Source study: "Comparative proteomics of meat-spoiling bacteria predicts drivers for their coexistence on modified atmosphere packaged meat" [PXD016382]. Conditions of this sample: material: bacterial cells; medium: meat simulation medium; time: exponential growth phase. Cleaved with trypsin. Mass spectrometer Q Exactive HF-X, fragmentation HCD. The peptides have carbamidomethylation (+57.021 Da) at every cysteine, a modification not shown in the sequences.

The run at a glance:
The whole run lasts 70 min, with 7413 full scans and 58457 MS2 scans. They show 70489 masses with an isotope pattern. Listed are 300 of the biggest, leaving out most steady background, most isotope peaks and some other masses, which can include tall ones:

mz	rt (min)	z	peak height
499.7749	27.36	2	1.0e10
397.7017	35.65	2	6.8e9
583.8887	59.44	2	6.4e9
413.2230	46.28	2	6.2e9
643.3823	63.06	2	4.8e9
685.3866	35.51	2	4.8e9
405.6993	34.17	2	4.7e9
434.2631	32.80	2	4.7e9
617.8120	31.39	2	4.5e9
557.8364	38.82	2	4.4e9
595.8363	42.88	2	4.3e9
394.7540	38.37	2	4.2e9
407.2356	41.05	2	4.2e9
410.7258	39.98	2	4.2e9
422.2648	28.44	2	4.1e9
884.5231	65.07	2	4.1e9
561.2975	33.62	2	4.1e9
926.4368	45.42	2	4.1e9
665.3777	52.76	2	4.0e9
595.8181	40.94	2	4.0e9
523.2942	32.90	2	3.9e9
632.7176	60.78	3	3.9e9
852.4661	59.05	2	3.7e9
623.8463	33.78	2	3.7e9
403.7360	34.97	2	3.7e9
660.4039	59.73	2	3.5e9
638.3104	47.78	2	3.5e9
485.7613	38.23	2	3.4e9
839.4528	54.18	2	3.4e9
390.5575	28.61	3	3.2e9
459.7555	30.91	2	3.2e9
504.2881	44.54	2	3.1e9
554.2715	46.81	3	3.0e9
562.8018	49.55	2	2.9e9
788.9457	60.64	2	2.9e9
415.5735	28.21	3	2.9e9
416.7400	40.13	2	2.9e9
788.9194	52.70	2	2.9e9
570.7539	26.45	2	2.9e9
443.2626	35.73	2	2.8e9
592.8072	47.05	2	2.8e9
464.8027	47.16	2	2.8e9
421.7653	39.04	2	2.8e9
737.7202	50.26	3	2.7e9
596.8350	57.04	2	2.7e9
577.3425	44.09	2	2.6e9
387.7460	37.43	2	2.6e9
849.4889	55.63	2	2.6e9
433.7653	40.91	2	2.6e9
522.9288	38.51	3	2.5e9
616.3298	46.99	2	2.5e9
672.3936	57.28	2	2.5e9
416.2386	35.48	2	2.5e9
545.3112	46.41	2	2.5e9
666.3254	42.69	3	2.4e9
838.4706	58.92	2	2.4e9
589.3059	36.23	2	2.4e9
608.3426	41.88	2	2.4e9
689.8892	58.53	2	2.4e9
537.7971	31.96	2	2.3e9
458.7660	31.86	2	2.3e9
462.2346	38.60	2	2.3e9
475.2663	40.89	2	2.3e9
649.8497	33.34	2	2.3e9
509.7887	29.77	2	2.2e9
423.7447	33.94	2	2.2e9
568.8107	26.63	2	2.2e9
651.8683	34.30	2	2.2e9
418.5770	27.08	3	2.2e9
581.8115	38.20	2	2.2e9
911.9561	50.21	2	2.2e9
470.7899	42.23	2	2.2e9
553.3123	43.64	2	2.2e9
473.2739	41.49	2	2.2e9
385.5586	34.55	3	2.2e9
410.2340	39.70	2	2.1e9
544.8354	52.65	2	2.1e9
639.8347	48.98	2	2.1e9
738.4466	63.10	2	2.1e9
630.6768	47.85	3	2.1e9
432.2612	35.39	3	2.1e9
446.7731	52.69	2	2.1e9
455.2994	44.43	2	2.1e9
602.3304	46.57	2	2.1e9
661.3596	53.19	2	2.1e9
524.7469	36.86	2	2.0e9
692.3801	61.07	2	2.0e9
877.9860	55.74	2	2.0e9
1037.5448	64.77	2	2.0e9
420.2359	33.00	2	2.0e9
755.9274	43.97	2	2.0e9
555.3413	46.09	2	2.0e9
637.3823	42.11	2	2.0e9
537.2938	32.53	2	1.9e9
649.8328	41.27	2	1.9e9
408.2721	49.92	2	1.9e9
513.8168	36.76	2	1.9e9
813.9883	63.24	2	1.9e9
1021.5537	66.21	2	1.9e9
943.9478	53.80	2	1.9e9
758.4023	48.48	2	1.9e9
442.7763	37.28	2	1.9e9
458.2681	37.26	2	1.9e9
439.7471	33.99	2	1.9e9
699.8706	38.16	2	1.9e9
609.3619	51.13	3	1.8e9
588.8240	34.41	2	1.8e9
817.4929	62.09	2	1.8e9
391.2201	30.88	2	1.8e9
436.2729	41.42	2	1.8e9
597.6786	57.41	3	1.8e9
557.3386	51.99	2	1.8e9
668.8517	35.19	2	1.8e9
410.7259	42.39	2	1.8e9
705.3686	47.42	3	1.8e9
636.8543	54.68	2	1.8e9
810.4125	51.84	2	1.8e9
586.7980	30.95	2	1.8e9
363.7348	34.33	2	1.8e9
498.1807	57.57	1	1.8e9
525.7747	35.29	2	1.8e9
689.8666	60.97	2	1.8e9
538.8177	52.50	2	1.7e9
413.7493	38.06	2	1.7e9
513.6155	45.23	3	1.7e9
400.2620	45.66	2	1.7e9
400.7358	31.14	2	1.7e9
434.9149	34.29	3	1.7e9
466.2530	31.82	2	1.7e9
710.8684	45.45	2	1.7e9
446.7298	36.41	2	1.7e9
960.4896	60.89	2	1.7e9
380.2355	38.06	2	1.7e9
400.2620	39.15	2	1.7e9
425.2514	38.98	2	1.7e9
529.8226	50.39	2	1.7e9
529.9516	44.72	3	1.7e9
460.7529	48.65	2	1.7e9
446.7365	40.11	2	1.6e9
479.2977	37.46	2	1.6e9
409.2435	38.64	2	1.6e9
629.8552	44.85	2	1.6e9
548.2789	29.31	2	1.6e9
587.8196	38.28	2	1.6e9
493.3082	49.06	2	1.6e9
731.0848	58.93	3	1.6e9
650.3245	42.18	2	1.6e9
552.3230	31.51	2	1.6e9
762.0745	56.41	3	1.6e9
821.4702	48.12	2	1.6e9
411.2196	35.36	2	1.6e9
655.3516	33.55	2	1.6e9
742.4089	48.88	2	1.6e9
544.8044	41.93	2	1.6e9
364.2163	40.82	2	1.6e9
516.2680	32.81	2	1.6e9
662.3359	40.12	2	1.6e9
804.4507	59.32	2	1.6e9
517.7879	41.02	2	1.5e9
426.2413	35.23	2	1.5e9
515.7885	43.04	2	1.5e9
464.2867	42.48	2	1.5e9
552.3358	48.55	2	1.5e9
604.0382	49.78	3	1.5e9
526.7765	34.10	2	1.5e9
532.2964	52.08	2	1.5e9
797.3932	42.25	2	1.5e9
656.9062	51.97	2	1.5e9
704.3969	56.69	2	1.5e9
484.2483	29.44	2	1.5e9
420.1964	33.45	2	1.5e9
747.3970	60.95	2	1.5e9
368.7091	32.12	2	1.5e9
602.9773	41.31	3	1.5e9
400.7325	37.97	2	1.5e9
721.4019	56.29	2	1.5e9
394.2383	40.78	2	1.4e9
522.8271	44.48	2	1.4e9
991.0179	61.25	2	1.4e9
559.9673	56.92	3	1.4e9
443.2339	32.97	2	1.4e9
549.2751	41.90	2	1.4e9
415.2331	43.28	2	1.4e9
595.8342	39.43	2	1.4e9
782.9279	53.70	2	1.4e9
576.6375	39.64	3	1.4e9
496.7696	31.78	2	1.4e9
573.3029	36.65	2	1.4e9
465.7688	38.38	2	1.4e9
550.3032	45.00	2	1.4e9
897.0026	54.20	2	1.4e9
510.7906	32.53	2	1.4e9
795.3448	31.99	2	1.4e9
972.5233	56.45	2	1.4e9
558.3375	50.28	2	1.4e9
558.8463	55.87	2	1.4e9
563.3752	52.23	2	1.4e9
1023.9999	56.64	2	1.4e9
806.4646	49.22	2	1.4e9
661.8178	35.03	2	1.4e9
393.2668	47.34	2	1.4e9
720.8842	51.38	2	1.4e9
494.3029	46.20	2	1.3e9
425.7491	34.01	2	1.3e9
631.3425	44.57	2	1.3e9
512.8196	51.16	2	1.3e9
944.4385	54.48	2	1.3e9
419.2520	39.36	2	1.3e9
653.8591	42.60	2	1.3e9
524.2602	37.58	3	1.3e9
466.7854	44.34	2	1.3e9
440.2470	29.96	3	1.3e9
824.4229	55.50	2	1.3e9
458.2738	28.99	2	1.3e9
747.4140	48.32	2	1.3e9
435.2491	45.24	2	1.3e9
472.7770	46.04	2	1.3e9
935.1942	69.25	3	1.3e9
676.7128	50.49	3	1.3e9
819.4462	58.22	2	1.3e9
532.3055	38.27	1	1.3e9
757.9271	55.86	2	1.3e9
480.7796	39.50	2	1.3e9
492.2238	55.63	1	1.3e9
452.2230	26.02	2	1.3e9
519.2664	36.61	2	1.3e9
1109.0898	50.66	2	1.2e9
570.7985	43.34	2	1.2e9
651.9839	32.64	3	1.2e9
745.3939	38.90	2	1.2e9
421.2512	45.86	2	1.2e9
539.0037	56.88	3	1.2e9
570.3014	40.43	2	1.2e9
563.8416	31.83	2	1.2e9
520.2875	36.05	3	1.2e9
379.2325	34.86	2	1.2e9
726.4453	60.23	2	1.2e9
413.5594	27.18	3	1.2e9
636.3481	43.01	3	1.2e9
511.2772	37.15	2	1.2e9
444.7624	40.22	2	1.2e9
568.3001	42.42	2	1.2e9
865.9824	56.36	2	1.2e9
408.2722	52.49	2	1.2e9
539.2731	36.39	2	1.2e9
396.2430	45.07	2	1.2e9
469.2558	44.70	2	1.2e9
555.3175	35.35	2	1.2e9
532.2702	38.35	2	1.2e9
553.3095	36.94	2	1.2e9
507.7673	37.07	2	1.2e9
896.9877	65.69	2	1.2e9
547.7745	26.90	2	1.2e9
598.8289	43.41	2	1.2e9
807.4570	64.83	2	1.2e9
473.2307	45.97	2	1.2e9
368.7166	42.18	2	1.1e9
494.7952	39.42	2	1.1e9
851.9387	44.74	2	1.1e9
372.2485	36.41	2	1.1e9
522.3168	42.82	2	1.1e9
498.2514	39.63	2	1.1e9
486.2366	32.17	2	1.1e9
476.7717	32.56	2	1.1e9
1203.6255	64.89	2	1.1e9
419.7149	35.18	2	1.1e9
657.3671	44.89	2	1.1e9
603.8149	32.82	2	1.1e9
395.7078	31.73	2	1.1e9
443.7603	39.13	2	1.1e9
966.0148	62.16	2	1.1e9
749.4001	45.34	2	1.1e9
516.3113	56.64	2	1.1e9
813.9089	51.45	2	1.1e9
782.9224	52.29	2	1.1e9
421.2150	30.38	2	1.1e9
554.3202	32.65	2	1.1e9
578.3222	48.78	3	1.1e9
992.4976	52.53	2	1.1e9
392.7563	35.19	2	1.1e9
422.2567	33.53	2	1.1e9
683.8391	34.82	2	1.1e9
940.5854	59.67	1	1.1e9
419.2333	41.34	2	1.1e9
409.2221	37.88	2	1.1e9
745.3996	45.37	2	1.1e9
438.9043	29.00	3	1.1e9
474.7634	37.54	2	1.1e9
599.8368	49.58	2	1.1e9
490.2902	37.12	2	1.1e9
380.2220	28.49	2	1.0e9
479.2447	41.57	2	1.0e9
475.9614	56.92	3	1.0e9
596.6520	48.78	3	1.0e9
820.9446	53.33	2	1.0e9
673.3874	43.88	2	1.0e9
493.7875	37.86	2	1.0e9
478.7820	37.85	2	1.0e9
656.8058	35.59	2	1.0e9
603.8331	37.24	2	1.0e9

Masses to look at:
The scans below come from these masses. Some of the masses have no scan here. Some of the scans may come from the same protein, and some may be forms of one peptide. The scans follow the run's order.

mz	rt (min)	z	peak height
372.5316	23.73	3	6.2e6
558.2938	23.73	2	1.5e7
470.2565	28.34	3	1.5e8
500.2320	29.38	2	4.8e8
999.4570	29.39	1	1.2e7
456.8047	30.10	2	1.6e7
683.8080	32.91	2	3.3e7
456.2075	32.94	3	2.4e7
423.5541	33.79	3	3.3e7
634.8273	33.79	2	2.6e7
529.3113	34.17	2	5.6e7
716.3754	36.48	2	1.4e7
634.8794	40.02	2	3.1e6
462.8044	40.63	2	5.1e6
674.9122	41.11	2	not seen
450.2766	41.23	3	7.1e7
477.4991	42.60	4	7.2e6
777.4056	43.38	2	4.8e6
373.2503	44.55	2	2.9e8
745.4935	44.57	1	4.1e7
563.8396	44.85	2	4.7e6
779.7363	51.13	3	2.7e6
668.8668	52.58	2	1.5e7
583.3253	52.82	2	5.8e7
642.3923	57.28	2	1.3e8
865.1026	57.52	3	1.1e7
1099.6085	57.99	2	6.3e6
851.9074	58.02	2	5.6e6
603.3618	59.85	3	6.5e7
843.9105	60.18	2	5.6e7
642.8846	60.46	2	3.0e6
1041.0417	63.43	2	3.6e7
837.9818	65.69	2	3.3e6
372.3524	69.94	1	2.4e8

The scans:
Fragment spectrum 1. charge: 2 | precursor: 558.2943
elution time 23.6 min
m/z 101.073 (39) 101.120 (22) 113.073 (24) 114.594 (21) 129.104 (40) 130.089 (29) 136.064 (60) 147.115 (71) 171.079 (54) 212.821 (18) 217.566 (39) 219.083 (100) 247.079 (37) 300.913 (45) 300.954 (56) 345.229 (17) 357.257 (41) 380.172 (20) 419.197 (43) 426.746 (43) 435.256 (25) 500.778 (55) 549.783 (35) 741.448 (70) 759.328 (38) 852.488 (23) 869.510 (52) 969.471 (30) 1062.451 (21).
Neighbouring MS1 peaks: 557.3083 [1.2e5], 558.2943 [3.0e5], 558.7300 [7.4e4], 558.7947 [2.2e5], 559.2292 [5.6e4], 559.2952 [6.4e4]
Suggested sequence: DMQNNRPIK [99%]
Source protein: Acetolactate synthase AlsS (CNY62_11360, A0A1D2LI52)
Explained peaks: 219.083 = a2, 147.115 = y1, 741.448 = y6, 500.778 = y8++, 869.510 = y7, 426.746 = y7-NH3++, 357.257 = y3, 129.104 = y1-H2O, 101.073 = immonium Q, 759.328 = b6, 247.079 = b2, 549.783 = parent-NH3++, 969.471 = b8, 130.089 = y1-NH3, 435.256 = y7++, 852.488 = y7-NH3, 380.172 = b6++

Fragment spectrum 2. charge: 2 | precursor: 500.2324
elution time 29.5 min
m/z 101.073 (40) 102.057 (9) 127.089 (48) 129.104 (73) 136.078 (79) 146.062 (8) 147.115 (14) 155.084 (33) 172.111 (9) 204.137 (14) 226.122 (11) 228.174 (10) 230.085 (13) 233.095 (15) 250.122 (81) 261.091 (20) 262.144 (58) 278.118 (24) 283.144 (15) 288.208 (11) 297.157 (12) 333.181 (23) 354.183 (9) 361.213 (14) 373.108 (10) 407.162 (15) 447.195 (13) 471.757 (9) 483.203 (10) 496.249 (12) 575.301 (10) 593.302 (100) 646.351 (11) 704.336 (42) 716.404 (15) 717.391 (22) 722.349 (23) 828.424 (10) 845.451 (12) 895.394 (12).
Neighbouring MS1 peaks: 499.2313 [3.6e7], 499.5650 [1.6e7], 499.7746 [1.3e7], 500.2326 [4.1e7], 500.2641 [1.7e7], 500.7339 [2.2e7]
Suggested sequence: NYEPYADK [99%]
Source protein: ATP synthase gamma chain (atpG, A0A1D2LG36)
Explained peaks: 593.302 = y5, 250.122 = a2, 136.078 = immonium Y, 129.104 = y1-H2O, 262.144 = y2, 704.336 = y6-H2O, 278.118 = b2, 722.349 = y6, 333.181 = y3, 261.091 = b2-NH3, 407.162 = b3, 147.115 = y1, 447.195 = internal PYAD, 297.157 = y5++, 496.249 = y4, 102.057 = immonium E
Probable second peptide in the scan: GPQAANVVKD/2 at m/z 499.77, with 155.084 = b2, 283.144 = b3, 354.183 = b4, 361.213 = y3, 716.404 = y7

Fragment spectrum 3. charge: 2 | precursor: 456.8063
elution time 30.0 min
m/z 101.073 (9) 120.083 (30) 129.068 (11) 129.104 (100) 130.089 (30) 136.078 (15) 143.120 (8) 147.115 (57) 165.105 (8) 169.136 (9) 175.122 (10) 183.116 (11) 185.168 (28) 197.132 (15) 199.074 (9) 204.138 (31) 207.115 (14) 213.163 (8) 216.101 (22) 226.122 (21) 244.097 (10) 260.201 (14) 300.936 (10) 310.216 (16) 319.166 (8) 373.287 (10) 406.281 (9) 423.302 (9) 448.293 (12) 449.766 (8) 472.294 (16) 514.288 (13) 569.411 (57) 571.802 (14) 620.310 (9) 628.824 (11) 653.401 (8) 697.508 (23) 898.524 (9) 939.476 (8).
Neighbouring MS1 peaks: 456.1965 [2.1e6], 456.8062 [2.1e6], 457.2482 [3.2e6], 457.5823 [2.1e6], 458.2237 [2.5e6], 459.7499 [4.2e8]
Suggested sequence: TNKPVLLK [99%]
Source protein: 3-deoxy-D-arabino-heptulosonate 7-phosphate synthase chorismate mutase-isozyme 3 (aroX, A0A1D2KA86)
Explained peaks: 129.104 = y1-H2O, 147.115 = y1, 569.411 = y5, 130.089 = y1-NH3, 697.508 = y6, 216.101 = b2, 310.216 = internal PVL, 260.201 = y2, 448.293 = parent-NH3++, 373.287 = y3, 199.074 = b2-NH3, 406.281 = y7++, 423.302 = internal PVLL

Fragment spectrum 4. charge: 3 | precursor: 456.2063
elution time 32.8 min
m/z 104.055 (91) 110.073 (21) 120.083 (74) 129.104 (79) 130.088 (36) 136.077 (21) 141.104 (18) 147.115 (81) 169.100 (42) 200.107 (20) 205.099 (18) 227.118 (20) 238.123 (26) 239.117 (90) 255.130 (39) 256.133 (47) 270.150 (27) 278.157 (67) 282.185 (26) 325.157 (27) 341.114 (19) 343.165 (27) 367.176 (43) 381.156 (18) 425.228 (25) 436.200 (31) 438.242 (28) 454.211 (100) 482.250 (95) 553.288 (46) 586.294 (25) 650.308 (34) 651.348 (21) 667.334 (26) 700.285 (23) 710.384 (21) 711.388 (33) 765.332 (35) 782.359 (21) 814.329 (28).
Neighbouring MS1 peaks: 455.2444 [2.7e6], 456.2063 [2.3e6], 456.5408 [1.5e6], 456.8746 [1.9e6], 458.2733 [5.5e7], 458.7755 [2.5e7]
Suggested sequence: THQSMDNAGFMK [99%]
Source protein: Acetolactate synthase AlsS (CNY62_11360, A0A1D2LI52)
Explained peaks: 454.211 = b4, 482.250 = y4, 104.055 = immonium M, 239.117 = b2, 147.115 = y1, 129.104 = y1-H2O, 120.083 = immonium F, 278.157 = y2, 553.288 = y5, 367.176 = b3, 130.088 = y1-NH3, 765.332 = y7-NH3, 650.308 = y6-NH3, 436.200 = b4-H2O, 814.329 = b7, 667.334 = y6, 425.228 = y3, 700.285 = b6, 782.359 = y7, 110.073 = immonium H, 205.099 = internal GF

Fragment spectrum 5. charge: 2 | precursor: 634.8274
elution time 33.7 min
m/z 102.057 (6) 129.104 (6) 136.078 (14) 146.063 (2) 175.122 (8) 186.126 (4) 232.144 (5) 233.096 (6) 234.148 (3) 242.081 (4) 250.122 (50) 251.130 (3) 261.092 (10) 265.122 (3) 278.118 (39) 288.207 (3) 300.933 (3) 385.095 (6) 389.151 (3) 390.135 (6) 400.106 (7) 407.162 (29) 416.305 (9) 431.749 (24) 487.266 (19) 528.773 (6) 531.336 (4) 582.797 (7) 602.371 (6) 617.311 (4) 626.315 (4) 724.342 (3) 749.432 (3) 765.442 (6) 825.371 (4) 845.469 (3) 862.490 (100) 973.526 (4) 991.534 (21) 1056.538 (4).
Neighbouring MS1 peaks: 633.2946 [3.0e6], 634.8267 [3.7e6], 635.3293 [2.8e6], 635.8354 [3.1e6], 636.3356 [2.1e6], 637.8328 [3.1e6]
Against scan 2, this peptide measures about 269.19 Da heavier. The peaks in common include that scan's b2 and b3. Shifted by that mass: scan 2's y1 to 416.305 (y3 here), y2 to 531.336 (y4 here), y3 to 602.371 (y5 here), y4 to 765.442 (y6 here), y5 to 862.490 (y7 here).
Suggested sequence: NYEPYADKIR [99%]
Source protein: ATP synthase gamma chain (atpG, A0A1D2LG36)
Explained peaks: 862.490 = y7, 250.122 = a2, 278.118 = b2, 407.162 = b3, 431.749 = y7++, 991.534 = y8, 487.266 = y8-H2O++, 136.078 = immonium Y, 261.092 = b2-NH3, 416.305 = y3, 175.122 = y1, 390.135 = b3-NH3, 602.371 = y5, 765.442 = y6, 102.057 = immonium E, 973.526 = y8-H2O, 626.315 = parent-NH3++, 531.336 = y4, 389.151 = b3-H2O, 288.207 = y2, 845.469 = y7-NH3

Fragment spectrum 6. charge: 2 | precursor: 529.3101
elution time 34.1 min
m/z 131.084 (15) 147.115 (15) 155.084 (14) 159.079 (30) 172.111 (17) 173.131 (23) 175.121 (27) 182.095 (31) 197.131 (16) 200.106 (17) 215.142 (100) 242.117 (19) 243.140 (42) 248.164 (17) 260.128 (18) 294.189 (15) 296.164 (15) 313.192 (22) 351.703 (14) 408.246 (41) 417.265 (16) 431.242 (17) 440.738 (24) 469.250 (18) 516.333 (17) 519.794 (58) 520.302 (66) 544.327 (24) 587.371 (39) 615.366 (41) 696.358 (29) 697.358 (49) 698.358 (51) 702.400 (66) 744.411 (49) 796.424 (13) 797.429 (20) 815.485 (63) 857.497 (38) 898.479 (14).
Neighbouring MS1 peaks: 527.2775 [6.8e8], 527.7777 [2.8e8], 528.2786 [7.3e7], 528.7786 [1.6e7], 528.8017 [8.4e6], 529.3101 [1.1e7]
Suggested sequence: EILDAVNKR [99%]
Source protein: 3-deoxy-D-arabino-heptulosonate 7-phosphate synthase chorismate mutase-isozyme 3 (aroX, A0A1D2KA86)
Explained peaks: 215.142 = a2, 702.400 = y6, 520.302 = parent-H2O++, 815.485 = y7, 243.140 = b2, 408.246 = y7++, 587.371 = y5, 175.121 = y1, 516.333 = y4, 417.265 = y3, 294.189 = y5++, 351.703 = y6++

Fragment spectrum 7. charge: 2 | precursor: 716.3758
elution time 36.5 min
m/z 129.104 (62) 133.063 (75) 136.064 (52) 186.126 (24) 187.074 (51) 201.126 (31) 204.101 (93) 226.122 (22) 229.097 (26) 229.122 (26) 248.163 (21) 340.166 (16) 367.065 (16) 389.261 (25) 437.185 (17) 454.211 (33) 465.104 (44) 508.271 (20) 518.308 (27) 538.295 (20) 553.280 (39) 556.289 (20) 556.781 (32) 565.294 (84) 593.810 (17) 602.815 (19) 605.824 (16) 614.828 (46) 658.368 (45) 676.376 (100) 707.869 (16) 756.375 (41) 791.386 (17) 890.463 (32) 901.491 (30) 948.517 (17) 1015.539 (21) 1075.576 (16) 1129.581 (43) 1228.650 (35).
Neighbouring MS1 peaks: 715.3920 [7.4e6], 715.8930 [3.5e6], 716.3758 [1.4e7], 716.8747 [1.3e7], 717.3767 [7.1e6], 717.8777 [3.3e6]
Suggested sequence: KFLEGTPQNNVAN [99%]
Source protein: Hydroxyacid dehydrogenase (CNY62_12065, A0A1D2LVK5)
Explained peaks: 676.376 = b6, 204.101 = y2, 565.294 = b10++, 133.063 = y1, 187.074 = y2-NH3, 614.828 = b11++, 658.368 = b6-H2O, 1129.581 = b10, 756.375 = y7, 553.280 = internal PQNNV, 1228.650 = b11, 454.211 = internal PQNN, 556.781 = b10-NH3++, 901.491 = b8, 518.308 = b4, 229.097 = internal NN, 389.261 = b3, 226.122 = internal PQ, 1015.539 = b9, 508.271 = b9++, 556.289 = b10-H2O++, 340.166 = internal PQN, 707.869 = parent-NH3++, 605.824 = b11-H2O++

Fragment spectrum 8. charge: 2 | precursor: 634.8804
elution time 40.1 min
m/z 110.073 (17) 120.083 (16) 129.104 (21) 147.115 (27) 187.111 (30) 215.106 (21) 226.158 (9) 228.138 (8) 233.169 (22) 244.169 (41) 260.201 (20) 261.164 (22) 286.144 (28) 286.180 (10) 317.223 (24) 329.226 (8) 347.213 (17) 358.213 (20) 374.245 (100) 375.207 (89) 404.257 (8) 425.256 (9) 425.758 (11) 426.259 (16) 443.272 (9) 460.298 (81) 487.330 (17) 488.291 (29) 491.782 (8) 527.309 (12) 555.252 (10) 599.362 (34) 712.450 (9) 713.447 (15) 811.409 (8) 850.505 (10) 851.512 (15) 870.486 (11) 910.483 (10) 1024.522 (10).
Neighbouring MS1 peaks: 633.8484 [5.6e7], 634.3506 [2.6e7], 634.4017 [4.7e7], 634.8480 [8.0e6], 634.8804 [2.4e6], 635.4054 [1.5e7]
Suggested sequence: SVVISGHIITSR [90%]
Source protein: DJ-1 family protein (BTBSAS_160024, A0A1D2LN42)
Explained peaks: 187.111 = b2, 110.073 = immonium H, 870.486 = y8, 286.180 = b3

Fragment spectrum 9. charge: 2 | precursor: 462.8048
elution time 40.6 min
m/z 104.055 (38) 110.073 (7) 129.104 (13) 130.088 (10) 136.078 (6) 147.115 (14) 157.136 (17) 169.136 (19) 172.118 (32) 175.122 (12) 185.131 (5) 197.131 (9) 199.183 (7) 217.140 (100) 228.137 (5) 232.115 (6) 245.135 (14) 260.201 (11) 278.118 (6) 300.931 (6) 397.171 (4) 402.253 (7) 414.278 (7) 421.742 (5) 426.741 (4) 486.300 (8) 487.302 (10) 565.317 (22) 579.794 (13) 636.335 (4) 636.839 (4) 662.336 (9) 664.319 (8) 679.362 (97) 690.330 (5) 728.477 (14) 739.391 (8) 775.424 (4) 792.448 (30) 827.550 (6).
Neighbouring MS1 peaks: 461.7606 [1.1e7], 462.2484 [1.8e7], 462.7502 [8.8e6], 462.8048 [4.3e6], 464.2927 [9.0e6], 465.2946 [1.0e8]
Suggested sequence: PVVQQIIK [60%]
Source protein: DJ-1 family protein (BTBSAS_160024, A0A1D2LN42), if the peptide is right
Explained peaks: 169.136 = a2, 147.115 = y1, 728.477 = y6, 129.104 = y1-H2O, 260.201 = y2, 130.088 = y1-NH3, 197.131 = b2, 414.278 = y7++, 827.550 = y7

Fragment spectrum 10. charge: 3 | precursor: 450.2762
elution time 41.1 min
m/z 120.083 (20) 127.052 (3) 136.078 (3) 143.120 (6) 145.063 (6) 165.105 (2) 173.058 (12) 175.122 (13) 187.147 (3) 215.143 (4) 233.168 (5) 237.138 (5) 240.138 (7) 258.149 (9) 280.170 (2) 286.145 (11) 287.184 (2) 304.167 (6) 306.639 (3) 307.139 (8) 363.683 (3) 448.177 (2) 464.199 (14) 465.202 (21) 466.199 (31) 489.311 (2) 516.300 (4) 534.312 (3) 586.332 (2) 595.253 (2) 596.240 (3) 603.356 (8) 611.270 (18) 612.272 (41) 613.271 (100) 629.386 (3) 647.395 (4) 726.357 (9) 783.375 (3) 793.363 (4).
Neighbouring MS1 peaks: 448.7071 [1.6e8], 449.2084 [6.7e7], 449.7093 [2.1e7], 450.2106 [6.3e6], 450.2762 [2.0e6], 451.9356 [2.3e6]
Suggested sequence: VHPVTLVNTLQK [90%]
Source protein: Acetolactate synthase AlsS (CNY62_11360, A0A1D2LI52)
Explained peaks: 258.149 = y2-NH3, 603.356 = y5, 237.138 = b2, 647.395 = b6, 516.300 = b5-H2O, 629.386 = b6-H2O, 534.312 = b5, 586.332 = y5-NH3, 489.311 = y4

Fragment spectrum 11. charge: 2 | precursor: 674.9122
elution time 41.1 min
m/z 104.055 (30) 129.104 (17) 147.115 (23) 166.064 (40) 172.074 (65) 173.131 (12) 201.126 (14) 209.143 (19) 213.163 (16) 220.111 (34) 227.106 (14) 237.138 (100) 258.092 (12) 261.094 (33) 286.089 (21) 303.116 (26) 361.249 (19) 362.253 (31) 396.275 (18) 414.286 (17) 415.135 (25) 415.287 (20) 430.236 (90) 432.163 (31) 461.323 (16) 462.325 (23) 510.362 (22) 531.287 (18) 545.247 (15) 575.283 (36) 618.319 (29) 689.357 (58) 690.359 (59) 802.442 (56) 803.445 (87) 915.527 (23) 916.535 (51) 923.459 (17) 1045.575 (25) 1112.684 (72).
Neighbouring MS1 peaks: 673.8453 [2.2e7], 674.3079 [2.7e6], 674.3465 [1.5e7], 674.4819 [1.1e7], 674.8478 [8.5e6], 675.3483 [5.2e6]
Suggested sequence: VHPVTLVNTLQK [90%]
Source protein: Acetolactate synthase AlsS (CNY62_11360, A0A1D2LI52)
Explained peaks: 237.138 = b2, 1112.684 = y10, 916.535 = y8, 147.115 = y1, 209.143 = a2

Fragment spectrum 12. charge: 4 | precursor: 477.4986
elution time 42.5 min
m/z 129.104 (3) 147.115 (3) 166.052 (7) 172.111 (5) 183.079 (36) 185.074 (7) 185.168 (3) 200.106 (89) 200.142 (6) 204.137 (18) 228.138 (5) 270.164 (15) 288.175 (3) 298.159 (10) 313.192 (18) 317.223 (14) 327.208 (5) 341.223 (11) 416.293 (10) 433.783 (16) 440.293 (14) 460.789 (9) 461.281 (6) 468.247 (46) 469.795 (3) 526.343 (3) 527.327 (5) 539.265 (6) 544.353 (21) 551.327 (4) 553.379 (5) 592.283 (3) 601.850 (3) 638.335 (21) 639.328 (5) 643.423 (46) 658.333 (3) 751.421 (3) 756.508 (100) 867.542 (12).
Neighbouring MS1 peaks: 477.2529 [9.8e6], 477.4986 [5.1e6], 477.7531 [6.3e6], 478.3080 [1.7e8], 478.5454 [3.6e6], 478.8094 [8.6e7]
Suggested sequence: QETHLPVMVDVTHSTGR [60%]
Source protein: 3-deoxy-D-arabino-heptulosonate 7-phosphate synthase chorismate mutase-isozyme 3 (aroX, A0A1D2KA86), if the peptide is right
Explained peaks: 539.265 = y5-H2O, 592.283 = b5-NH3, 658.333 = y6

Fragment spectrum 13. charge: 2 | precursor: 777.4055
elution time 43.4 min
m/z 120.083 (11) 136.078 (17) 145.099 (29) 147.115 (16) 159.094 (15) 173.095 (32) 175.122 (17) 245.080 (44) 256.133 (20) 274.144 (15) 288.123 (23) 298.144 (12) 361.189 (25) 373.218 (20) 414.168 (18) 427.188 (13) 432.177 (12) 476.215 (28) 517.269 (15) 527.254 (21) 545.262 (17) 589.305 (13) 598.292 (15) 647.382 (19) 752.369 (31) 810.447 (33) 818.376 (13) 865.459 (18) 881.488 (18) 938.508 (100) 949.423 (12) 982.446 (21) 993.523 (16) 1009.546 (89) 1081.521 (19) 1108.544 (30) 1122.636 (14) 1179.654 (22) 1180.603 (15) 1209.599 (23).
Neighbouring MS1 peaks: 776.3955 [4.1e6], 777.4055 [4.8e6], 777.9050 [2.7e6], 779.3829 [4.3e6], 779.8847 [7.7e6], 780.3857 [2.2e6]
Suggested sequence: TADSGLAGAYSSNVIK [99%]
Source protein: ATP synthase gamma chain (atpG, A0A1D2LG36)
Explained peaks: 938.508 = y9, 1009.546 = y10, 810.447 = y7, 173.095 = b2, 145.099 = a2, 288.123 = b3, 1179.654 = y12, 527.254 = b6-H2O, 647.382 = y6, 414.168 = b5-H2O, 881.488 = y8, 136.078 = immonium Y, 545.262 = b6, 147.115 = y1, 517.269 = a6, 598.292 = b7-H2O, 1122.636 = y11, 432.177 = b5

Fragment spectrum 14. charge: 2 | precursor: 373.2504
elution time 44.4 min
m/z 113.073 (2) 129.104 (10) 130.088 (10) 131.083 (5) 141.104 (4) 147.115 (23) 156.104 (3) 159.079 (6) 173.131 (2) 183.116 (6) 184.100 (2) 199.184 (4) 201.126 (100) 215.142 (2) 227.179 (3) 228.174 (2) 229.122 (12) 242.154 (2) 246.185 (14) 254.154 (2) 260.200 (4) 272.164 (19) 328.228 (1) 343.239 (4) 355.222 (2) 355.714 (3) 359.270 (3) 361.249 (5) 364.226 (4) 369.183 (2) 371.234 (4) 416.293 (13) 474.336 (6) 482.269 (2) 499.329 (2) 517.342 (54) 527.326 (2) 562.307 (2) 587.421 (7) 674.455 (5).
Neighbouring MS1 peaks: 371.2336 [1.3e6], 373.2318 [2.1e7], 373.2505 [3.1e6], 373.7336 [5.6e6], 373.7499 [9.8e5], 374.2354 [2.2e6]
Suggested sequence: ASLLTIK [99%]
Source protein: ATP synthase gamma chain (atpG, A0A1D2LG36)
Explained peaks: 147.115 = y1, 272.164 = b3, 130.088 = y1-NH3, 129.104 = y1-H2O, 587.421 = y5, 474.336 = y4, 159.079 = b2, 131.083 = a2, 674.455 = y6, 361.249 = y3, 260.200 = y2, 343.239 = y3-H2O, 254.154 = b3-H2O, 328.228 = internal LLT

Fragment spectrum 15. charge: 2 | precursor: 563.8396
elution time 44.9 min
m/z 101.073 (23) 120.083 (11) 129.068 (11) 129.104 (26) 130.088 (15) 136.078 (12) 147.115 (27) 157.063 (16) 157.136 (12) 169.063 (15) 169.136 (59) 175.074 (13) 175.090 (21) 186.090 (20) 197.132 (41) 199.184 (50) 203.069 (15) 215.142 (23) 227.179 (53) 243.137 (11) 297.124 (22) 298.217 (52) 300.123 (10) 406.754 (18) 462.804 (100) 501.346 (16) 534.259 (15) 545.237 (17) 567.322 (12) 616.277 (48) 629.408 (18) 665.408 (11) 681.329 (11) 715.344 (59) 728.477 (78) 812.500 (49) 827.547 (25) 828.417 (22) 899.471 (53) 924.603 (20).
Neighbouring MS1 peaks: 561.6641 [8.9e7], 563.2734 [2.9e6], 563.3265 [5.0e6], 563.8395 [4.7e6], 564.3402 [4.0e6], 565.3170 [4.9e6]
Suggested sequence: SDPVVQQIIK [90%]
Source protein: DJ-1 family protein (BTBSAS_160024, A0A1D2LN42)
Explained peaks: 462.804 = y8++, 728.477 = y6, 147.115 = y1, 129.104 = y1-H2O, 827.547 = y7, 101.073 = immonium Q, 924.603 = y8, 629.408 = y5, 501.346 = y4, 203.069 = b2, 130.088 = y1-NH3, 175.074 = a2, 665.408 = internal PVVQQI, 300.123 = b3

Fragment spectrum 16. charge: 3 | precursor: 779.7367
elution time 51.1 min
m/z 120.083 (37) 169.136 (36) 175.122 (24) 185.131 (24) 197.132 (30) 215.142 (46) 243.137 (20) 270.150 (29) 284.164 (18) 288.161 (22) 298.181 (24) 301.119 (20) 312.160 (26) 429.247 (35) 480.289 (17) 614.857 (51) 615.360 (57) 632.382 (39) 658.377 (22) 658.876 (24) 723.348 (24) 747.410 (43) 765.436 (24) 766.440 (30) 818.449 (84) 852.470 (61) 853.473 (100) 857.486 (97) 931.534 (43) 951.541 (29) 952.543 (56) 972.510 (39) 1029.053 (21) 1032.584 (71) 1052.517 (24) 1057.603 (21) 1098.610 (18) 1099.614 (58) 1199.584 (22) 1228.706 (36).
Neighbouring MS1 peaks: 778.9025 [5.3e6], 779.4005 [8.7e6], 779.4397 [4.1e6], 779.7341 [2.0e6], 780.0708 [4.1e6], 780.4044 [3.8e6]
Suggested sequence: EAM[+15.9949]M[+15.9949]GRPGATFVSIPQDVISAK [45%]
Source protein: Acetolactate synthase AlsS (CNY62_11360, A0A1D2LI52), if the peptide is right
Explained peaks: 857.486 = y8, 952.543 = y9-H2O, 120.083 = immonium F, 429.247 = y8++, 288.161 = y3-NH3, 1057.603 = y10

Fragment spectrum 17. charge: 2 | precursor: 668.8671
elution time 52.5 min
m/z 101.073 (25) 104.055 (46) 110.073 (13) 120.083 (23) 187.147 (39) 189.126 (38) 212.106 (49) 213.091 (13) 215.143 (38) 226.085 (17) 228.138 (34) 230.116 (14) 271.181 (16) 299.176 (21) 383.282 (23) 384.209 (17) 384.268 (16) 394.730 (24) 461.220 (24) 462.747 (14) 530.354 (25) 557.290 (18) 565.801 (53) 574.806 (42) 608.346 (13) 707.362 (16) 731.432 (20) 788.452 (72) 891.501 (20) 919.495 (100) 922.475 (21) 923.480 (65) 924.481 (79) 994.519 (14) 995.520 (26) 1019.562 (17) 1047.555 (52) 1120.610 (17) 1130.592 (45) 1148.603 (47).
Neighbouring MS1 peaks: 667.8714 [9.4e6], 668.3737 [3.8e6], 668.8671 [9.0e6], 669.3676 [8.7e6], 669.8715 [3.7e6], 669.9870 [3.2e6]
Suggested sequence: RLLFSNGMQTLG [99%]
Source protein: Acetolactate synthase AlsS (CNY62_11360, A0A1D2LI52)
Explained peaks: 919.495 = b8, 788.452 = b7, 565.801 = b10-H2O++, 1047.555 = b9, 212.106 = internal QT-H2O, 1148.603 = b10, 104.055 = immonium M, 1130.592 = b10-H2O, 574.806 = b10++, 187.147 = internal TL-CO, 215.143 = internal TL, 189.126 = y2, 530.354 = b4, 101.073 = immonium Q, 394.730 = b7++, 120.083 = immonium F, 383.282 = b3, 731.432 = b6, 891.501 = a8, 1120.610 = a10, 1019.562 = a9, 230.116 = internal QT

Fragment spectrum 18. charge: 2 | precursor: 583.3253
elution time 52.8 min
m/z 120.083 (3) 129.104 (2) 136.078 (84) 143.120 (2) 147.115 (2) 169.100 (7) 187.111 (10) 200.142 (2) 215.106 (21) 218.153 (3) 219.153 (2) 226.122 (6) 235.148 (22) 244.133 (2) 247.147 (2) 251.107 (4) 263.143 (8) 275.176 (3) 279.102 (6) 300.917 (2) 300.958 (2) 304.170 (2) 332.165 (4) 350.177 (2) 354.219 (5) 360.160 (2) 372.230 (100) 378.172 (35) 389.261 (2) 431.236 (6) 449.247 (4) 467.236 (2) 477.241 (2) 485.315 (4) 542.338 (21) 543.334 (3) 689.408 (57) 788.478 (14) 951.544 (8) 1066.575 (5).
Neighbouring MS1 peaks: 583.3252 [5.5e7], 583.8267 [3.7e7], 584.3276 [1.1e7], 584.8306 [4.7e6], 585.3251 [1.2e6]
Suggested sequence: VDYVFGIPGAK [99%]
Source protein: Acetolactate synthase AlsS (CNY62_11360, A0A1D2LI52)
Explained peaks: 372.230 = y4, 136.078 = immonium Y, 689.408 = y7, 378.172 = b3, 235.148 = internal YV-CO, 542.338 = y6, 215.106 = b2, 788.478 = y8, 187.111 = a2, 263.143 = internal YV, 951.544 = y9, 226.122 = internal PGA, 279.102 = internal DY, 1066.575 = y10, 354.219 = y4-H2O, 449.247 = a4, 485.315 = y5, 251.107 = internal DY-CO, 275.176 = y3, 218.153 = y2, 120.083 = immonium F, 350.177 = a3, 477.241 = b4, 147.115 = y1, 247.147 = internal VF, 304.170 = internal VFG, 129.104 = y1-H2O, 219.153 = internal VF-CO, 200.142 = y2-H2O, 467.236 = internal YVFG, 360.160 = b3-H2O

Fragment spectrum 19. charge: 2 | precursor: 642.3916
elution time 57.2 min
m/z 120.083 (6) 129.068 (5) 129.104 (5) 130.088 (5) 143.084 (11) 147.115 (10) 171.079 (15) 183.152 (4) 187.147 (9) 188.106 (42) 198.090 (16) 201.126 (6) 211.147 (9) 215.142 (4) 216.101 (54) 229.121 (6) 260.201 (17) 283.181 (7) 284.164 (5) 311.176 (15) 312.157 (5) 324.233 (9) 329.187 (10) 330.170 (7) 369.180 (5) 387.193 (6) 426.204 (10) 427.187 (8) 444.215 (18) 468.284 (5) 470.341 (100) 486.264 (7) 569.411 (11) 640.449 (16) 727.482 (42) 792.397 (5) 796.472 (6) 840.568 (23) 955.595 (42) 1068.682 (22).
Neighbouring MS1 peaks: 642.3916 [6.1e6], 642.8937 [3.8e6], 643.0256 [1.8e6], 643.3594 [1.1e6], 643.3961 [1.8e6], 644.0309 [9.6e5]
Suggested sequence: NTLDLSAVPILK [99%]
Source protein: 3-deoxy-D-arabino-heptulosonate 7-phosphate synthase chorismate mutase-isozyme 3 (aroX, A0A1D2KA86)
Explained peaks: 470.341 = y4, 216.101 = b2, 955.595 = y9, 188.106 = a2, 727.482 = y7, 840.568 = y8, 1068.682 = y10, 444.215 = b4, 260.201 = y2, 198.090 = b2-H2O, 640.449 = y6, 311.176 = b3-H2O, 569.411 = y5, 426.204 = b4-H2O, 147.115 = y1, 329.187 = b3, 324.233 = internal PIL, 187.147 = internal TL-CO, 211.147 = internal PI, 427.187 = b4-NH3, 330.170 = internal TLD, 201.126 = internal LS, 229.121 = internal LD, 387.193 = internal DLSA, 129.104 = y1-H2O, 312.157 = b3-NH3, 130.088 = y1-NH3, 183.152 = internal PI-CO, 215.142 = internal TL

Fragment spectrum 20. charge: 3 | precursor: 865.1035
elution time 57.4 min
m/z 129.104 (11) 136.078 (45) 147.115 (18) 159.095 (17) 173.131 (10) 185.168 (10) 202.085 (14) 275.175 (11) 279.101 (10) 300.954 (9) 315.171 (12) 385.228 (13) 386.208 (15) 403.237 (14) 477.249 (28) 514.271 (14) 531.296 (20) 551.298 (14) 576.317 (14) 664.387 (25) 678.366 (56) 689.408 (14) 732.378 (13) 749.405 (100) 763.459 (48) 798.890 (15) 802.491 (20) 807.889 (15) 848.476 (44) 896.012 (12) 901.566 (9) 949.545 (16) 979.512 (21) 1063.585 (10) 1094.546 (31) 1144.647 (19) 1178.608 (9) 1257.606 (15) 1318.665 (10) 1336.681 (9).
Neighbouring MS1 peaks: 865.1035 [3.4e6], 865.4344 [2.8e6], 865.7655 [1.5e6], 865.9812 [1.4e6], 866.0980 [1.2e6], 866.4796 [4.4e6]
Suggested sequence: SNLVHLVWNDGTYDMVAFQQQK [99%]
Source protein: Acetolactate synthase AlsS (CNY62_11360, A0A1D2LI52)
Explained peaks: 749.405 = y6, 678.366 = y5, 763.459 = b7, 136.078 = immonium Y, 848.476 = y7, 1094.546 = y9, 664.387 = b6, 979.512 = y8, 531.296 = y4, 147.115 = y1, 159.095 = immonium W, 949.545 = b8, 807.889 = b14++, 1257.606 = y10, 386.208 = y3-NH3, 798.890 = b14-H2O++, 514.271 = y4-NH3, 202.085 = b2, 551.298 = b5, 403.237 = y3, 732.378 = y6-NH3, 315.171 = b3, 275.175 = y2, 129.104 = y1-H2O, 279.101 = internal YD, 1063.585 = b9, 1318.665 = b12-H2O, 1178.608 = b10, 1336.681 = b12
Probable second peptide in the scan: LSASDIDQVILVGGSTR/2 at m/z 865.98, with 477.249 = y5, 576.317 = y6, 689.408 = y7, 802.491 = y8, 1144.647 = y11

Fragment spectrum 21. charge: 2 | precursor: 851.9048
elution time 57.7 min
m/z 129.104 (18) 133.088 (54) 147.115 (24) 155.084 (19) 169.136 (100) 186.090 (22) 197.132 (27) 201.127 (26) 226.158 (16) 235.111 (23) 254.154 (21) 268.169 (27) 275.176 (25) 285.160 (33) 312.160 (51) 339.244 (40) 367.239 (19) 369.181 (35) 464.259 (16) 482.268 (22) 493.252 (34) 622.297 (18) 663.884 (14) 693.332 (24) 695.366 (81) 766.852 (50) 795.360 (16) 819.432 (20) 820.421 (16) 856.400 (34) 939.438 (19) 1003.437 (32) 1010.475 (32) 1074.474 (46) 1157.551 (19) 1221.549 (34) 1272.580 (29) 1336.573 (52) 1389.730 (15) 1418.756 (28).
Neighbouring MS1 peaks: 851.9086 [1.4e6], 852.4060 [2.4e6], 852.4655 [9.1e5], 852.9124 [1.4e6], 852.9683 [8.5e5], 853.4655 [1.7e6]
Suggested sequence: LGPVDFAM[+15.9949]YAESMGAK [99%]
Source protein: Acetolactate synthase AlsS (CNY62_11360, A0A1D2LI52)
Explained peaks: 169.136 = internal PV-CO, 1336.573 = y12, 312.160 = internal PVD, 766.852 = y14++, 1074.474 = y10, 339.244 = a4, 369.181 = internal GPVD, 856.400 = y8, 493.252 = y5, 1221.549 = y11, 1003.437 = y9, 1010.475 = b9, 1272.580 = y12-CH4SO, 268.169 = b3, 197.132 = internal PV, 201.127 = y2-NH3, 275.176 = y3, 147.115 = y1, 693.332 = y7, 235.111 = internal YA, 482.268 = b5, 254.154 = internal GPV, 939.438 = y9-CH4SO, 1157.551 = y11-CH4SO, 367.239 = b4, 155.084 = internal GP, 622.297 = y6, 129.104 = y1-H2O, 464.259 = b5-H2O, 795.360 = y15++

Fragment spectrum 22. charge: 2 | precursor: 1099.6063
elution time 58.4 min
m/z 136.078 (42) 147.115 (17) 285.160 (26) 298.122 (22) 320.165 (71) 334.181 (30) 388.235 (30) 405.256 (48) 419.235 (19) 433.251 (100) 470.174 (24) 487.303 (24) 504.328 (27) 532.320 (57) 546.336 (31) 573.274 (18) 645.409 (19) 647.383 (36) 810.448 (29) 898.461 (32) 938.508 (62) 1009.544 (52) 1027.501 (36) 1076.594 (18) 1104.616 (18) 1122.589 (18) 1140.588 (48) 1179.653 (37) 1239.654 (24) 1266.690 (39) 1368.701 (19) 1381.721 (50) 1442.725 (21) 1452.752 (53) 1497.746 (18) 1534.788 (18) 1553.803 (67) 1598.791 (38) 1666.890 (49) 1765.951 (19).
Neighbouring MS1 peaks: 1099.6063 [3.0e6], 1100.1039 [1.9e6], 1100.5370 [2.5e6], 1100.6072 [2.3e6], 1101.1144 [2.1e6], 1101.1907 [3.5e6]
Relative to scan 13, the neutral mass is about 644.40 Da heavier. The peaks in common include that scan's y1, y6, y7, y9, y10 and y12.
Suggested sequence: VGYIVLTADSGLAGAYSSNVIK [99%]
Source protein: ATP synthase gamma chain (atpG, A0A1D2LG36)
Explained peaks: 433.251 = b4, 320.165 = b3, 1553.803 = y16, 938.508 = y9, 532.320 = b5, 1452.752 = y15, 1009.544 = y10, 1381.721 = y14, 1666.890 = y17, 405.256 = a4, 136.078 = immonium Y, 1266.690 = y13, 1179.653 = y12, 647.383 = y6, 334.181 = internal GYI, 810.448 = y7, 504.328 = a5, 645.409 = b6, 1765.951 = y18, 1104.616 = y11-H2O, 147.115 = y1

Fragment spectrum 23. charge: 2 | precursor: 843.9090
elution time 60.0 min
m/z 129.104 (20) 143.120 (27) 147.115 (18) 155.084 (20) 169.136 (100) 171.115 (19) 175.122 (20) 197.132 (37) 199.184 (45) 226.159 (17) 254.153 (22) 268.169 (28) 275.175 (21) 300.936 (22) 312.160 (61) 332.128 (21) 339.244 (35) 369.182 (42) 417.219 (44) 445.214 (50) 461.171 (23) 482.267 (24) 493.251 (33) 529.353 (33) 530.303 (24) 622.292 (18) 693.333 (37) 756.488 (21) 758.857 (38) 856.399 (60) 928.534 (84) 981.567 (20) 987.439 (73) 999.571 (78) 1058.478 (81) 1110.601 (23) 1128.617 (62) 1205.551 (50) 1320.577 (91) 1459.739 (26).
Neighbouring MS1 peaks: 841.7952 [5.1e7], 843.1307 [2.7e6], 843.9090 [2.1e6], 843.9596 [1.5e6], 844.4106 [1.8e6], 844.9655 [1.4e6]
Against scan 21, the neutral mass is about 15.99 Da lighter. Recurring here: scan 21's b3, b5, y1, y3, y5, y6, y7 and y8. Moved by the same mass, divided by the ion's charge: scan 21's y9 to 987.439, y10 to 1058.478, y11 to 1205.551, y12 to 1320.577, y14++ to 758.857.
Suggested sequence: LGPVDFAMYAESMGAK [99%]
Source protein: Acetolactate synthase AlsS (CNY62_11360, A0A1D2LI52)
Explained peaks: 1320.577 = y12, 1058.478 = y10, 987.439 = y9, 312.160 = internal PVD, 856.399 = y8, 1205.551 = y11, 369.182 = internal GPVD, 758.857 = y14++, 693.333 = y7, 493.251 = y5, 268.169 = b3, 143.120 = a2, 482.267 = b5, 254.153 = internal GPV, 275.175 = y3, 129.104 = y1-H2O, 171.115 = b2, 622.292 = y6, 147.115 = y1

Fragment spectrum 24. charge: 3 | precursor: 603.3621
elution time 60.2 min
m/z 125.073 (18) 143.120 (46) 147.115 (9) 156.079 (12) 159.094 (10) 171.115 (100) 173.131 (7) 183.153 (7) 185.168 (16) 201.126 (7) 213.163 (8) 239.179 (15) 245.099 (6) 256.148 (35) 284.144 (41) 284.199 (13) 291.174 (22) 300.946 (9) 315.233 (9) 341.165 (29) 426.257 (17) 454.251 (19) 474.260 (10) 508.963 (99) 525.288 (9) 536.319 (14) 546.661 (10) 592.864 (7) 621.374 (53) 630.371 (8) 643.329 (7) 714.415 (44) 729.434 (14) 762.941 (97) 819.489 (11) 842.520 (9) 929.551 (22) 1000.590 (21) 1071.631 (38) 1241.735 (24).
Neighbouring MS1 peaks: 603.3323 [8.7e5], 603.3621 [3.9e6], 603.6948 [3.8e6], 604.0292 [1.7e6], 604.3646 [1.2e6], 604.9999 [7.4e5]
Suggested sequence: VALPWGIAASLVRPTEK [99%]
Source protein: Acetolactate synthase AlsS (CNY62_11360, A0A1D2LI52)
Explained peaks: 171.115 = b2, 508.963 = y14+++, 762.941 = y14++, 621.374 = y12++, 143.120 = a2, 714.415 = y13++, 284.144 = internal PW, 1071.631 = y10, 256.148 = internal PW-CO, 341.165 = internal PWG, 1241.735 = y12, 929.551 = y8, 1000.590 = y9, 454.251 = internal LPWG, 185.168 = internal LV-CO, 729.434 = y6, 536.319 = y10++, 284.199 = b3, 819.489 = y15++, 474.260 = y4, 546.661 = y15+++, 159.094 = immonium W, 842.520 = y7, 525.288 = internal PWGIA, 147.115 = y1, 630.371 = y5, 213.163 = internal LV, 592.864 = y11++, 201.126 = internal SL, 173.131 = internal SL-CO

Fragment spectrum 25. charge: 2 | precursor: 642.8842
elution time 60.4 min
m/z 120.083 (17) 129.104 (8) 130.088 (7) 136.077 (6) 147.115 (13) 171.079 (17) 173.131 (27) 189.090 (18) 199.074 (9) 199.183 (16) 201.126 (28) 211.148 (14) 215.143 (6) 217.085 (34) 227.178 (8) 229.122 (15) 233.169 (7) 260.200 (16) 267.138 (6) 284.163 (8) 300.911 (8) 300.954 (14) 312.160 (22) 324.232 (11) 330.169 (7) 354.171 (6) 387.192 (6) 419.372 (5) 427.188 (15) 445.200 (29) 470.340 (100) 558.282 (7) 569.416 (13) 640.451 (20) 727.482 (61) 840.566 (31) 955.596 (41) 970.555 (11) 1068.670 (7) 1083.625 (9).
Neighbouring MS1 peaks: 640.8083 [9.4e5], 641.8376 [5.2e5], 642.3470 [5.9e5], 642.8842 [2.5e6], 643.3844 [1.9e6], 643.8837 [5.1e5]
Relative to scan 19, this peptide measures about 0.99 Da heavier. Shared peaks include that scan's y2, y4, y5, y6, y7, y8, y9 and y10. Shifted by that mass: scan 19's b2 to 217.085, b3 to 330.169, b4 to 445.200.
Suggested sequence: N[+0.9840]TLDLSAVPILK [99%]
Source protein: 3-deoxy-D-arabino-heptulosonate 7-phosphate synthase chorismate mutase-isozyme 3 (aroX, A0A1D2KA86)
Explained peaks: 470.340 = y4, 727.482 = y7, 955.596 = y9, 217.085 = b2, 840.566 = y8, 445.200 = b4, 201.126 = internal LS, 173.131 = internal LS-CO, 312.160 = b3-H2O, 640.451 = y6, 189.090 = a2, 199.183 = internal IL-CO, 260.200 = y2, 427.188 = b4-H2O, 229.122 = internal LD, 211.148 = internal PI, 147.115 = y1, 569.416 = y5, 324.232 = internal PIL, 199.074 = b2-H2O, 227.178 = internal IL, 129.104 = y1-H2O, 330.169 = b3, 130.088 = y1-NH3, 558.282 = b5, 1068.670 = y10, 215.143 = internal TL, 387.192 = internal DLSA

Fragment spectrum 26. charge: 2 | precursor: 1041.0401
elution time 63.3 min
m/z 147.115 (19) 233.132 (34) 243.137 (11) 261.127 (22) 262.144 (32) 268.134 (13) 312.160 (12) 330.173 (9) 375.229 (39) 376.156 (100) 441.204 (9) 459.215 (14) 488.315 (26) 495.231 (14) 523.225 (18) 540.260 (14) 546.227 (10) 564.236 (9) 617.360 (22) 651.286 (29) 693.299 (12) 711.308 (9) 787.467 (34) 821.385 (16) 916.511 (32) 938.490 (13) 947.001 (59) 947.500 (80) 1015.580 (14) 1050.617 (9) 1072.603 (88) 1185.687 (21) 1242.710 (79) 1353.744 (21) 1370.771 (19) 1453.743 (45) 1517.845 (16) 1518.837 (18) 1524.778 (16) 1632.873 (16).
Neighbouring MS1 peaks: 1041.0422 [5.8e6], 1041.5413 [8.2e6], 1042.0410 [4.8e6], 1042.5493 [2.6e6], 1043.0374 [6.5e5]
Suggested sequence: TSPYDFQGLGVEGLEILDK [99%]
Source protein: 3-deoxy-D-arabino-heptulosonate 7-phosphate synthase chorismate mutase-isozyme 3 (aroX, A0A1D2KA86)
Explained peaks: 376.156 = internal PYD, 1072.603 = y10, 947.500 = y17++ M+1, 1242.710 = y12, 947.001 = y17++, 375.229 = y3, 787.467 = y7, 233.132 = internal PY-CO, 262.144 = y2, 916.511 = y8, 651.286 = internal PYDFQ, 488.315 = y4, 261.127 = internal PY, 617.360 = y5, 1353.744 = y13-NH3, 1185.687 = y11, 147.115 = y1, 1370.771 = y13, 1518.837 = y14 M+1, 523.225 = internal PYDF, 1517.845 = y14, 1632.873 = y15, 1015.580 = y9, 268.134 = b3-H2O, 938.490 = y17-NH3++, 693.299 = b6-H2O, 243.137 = internal LE, 546.227 = b5-H2O, 711.308 = b6, 564.236 = b5
Probable second peptide in the scan: ESLEVAPAVAEYLTFDAEK/2 at m/z 1041.53, with 330.173 = b3, 459.215 = b4, 1453.743 = y13, 1524.778 = y14

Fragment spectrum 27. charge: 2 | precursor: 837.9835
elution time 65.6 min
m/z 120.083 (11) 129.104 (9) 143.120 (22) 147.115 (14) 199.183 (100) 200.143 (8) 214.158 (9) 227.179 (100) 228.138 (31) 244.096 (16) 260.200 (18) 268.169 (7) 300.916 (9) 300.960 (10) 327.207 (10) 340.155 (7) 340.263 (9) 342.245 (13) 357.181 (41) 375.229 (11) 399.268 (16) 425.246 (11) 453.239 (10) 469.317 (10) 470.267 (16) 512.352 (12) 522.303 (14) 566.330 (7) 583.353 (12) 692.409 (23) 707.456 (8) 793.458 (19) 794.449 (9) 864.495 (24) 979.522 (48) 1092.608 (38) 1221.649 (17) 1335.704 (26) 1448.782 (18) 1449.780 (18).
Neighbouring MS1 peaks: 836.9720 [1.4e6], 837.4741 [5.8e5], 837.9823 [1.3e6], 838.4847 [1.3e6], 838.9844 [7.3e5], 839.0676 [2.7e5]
Suggested sequence: LILNELDATGLFDLK [99%]
Source protein: DeoR/GlpR transcriptional regulator (CNY62_04045, A0A1D2K4F0)
Explained peaks: 199.183 = a2, 227.179 = b2, 979.522 = y9, 357.181 = internal LNE, 1092.608 = y10, 228.138 = internal LN, 1335.704 = y12, 864.495 = y8, 692.409 = y6, 793.458 = y7, 260.200 = y2, 1449.780 = y13 M+1, 1448.782 = y13, 1221.649 = y11, 244.096 = internal NE, 470.267 = internal ILNE, 522.303 = y4, 147.115 = y1, 583.353 = b5, 120.083 = immonium F, 375.229 = y3, 129.104 = y1-H2O, 340.263 = b3, 200.143 = internal LN-CO, 566.330 = b5-NH3

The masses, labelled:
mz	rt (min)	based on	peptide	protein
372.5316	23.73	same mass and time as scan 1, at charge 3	DMQNNRPIK	Acetolactate synthase AlsS (A0A1D2LI52)
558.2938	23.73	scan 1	DMQNNRPIK	Acetolactate synthase AlsS (A0A1D2LI52)
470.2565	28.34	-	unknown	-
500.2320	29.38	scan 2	NYEPYADK	atpG
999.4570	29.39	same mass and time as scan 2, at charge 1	NYEPYADK	atpG
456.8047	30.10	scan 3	TNKPVLLK	aroX
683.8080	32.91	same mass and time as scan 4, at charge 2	THQSMDNAGFMK	Acetolactate synthase AlsS (A0A1D2LI52)
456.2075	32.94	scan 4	THQSMDNAGFMK	Acetolactate synthase AlsS (A0A1D2LI52)
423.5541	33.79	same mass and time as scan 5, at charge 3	NYEPYADKIR	atpG
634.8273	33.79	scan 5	NYEPYADKIR	atpG
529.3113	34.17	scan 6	EILDAVNKR	aroX
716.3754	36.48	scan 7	KFLEGTPQNNVAN	Hydroxyacid dehydrogenase (A0A1D2LVK5)
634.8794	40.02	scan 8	SVVISGHIITSR	DJ-1 family protein (A0A1D2LN42)
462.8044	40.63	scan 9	PVVQQIIK (uncertain)	DJ-1 family protein (A0A1D2LN42), if the peptide is right
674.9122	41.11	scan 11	VHPVTLVNTLQK	Acetolactate synthase AlsS (A0A1D2LI52)
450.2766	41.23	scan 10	VHPVTLVNTLQK	Acetolactate synthase AlsS (A0A1D2LI52)
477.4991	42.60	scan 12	QETHLPVMVDVTHSTGR (uncertain)	aroX, if the peptide is right
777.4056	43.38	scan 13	TADSGLAGAYSSNVIK	atpG
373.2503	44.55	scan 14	ASLLTIK	atpG
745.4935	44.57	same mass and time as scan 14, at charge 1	ASLLTIK	atpG
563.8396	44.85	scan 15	SDPVVQQIIK	DJ-1 family protein (A0A1D2LN42)
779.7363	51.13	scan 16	EAM[+15.9949]M[+15.9949]GRPGATFVSIPQDVISAK (only a guess)	Acetolactate synthase AlsS (A0A1D2LI52), if the peptide is right
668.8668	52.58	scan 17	RLLFSNGMQTLG	Acetolactate synthase AlsS (A0A1D2LI52)
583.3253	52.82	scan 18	VDYVFGIPGAK	Acetolactate synthase AlsS (A0A1D2LI52)
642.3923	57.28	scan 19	NTLDLSAVPILK	aroX
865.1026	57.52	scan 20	SNLVHLVWNDGTYDMVAFQQQK	Acetolactate synthase AlsS (A0A1D2LI52)
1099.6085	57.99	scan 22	VGYIVLTADSGLAGAYSSNVIK	atpG
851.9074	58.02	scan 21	LGPVDFAM[+15.9949]YAESMGAK	Acetolactate synthase AlsS (A0A1D2LI52)
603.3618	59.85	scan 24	VALPWGIAASLVRPTEK	Acetolactate synthase AlsS (A0A1D2LI52)
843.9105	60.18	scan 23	LGPVDFAMYAESMGAK	Acetolactate synthase AlsS (A0A1D2LI52)
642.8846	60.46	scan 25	N[+0.9840]TLDLSAVPILK	aroX
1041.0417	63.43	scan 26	TSPYDFQGLGVEGLEILDK	aroX
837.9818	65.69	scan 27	LILNELDATGLFDLK	DeoR/GlpR transcriptional regulator (A0A1D2K4F0)
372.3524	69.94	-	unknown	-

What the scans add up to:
- Scans 1, 4, 10, 11, 17, 18, 20, 21, 23 and 24: 8 peptides of Acetolactate synthase AlsS (CNY62_11360, A0A1D2LI52). These scans cover residues 27-37, 119-130, 356-364, 374-385, 415-443, 468-489 and 499-514 of its 562 residues. Scan 16 may belong here too.
- Scans 2, 5, 13, 14 and 22: 5 peptides of ATP synthase gamma chain (atpG, A0A1D2LG36). These scans cover residues 2-8, 41-50 and 75-96 of its 287 residues.
- Scans 3, 6, 19, 25 and 26: 4 peptides of 3-deoxy-D-arabino-heptulosonate 7-phosphate synthase chorismate mutase-isozyme 3 (aroX, A0A1D2KA86). These scans cover residues 19-27, 158-176, 224-231 and 272-283 of its 356 residues. Scan 12 may belong here too.
- Scans 8 and 15: 2 peptides of DJ-1 family protein (BTBSAS_160024, A0A1D2LN42). These scans cover residues 81-90 and 139-150 of its 182 residues. Scan 9 may belong here too.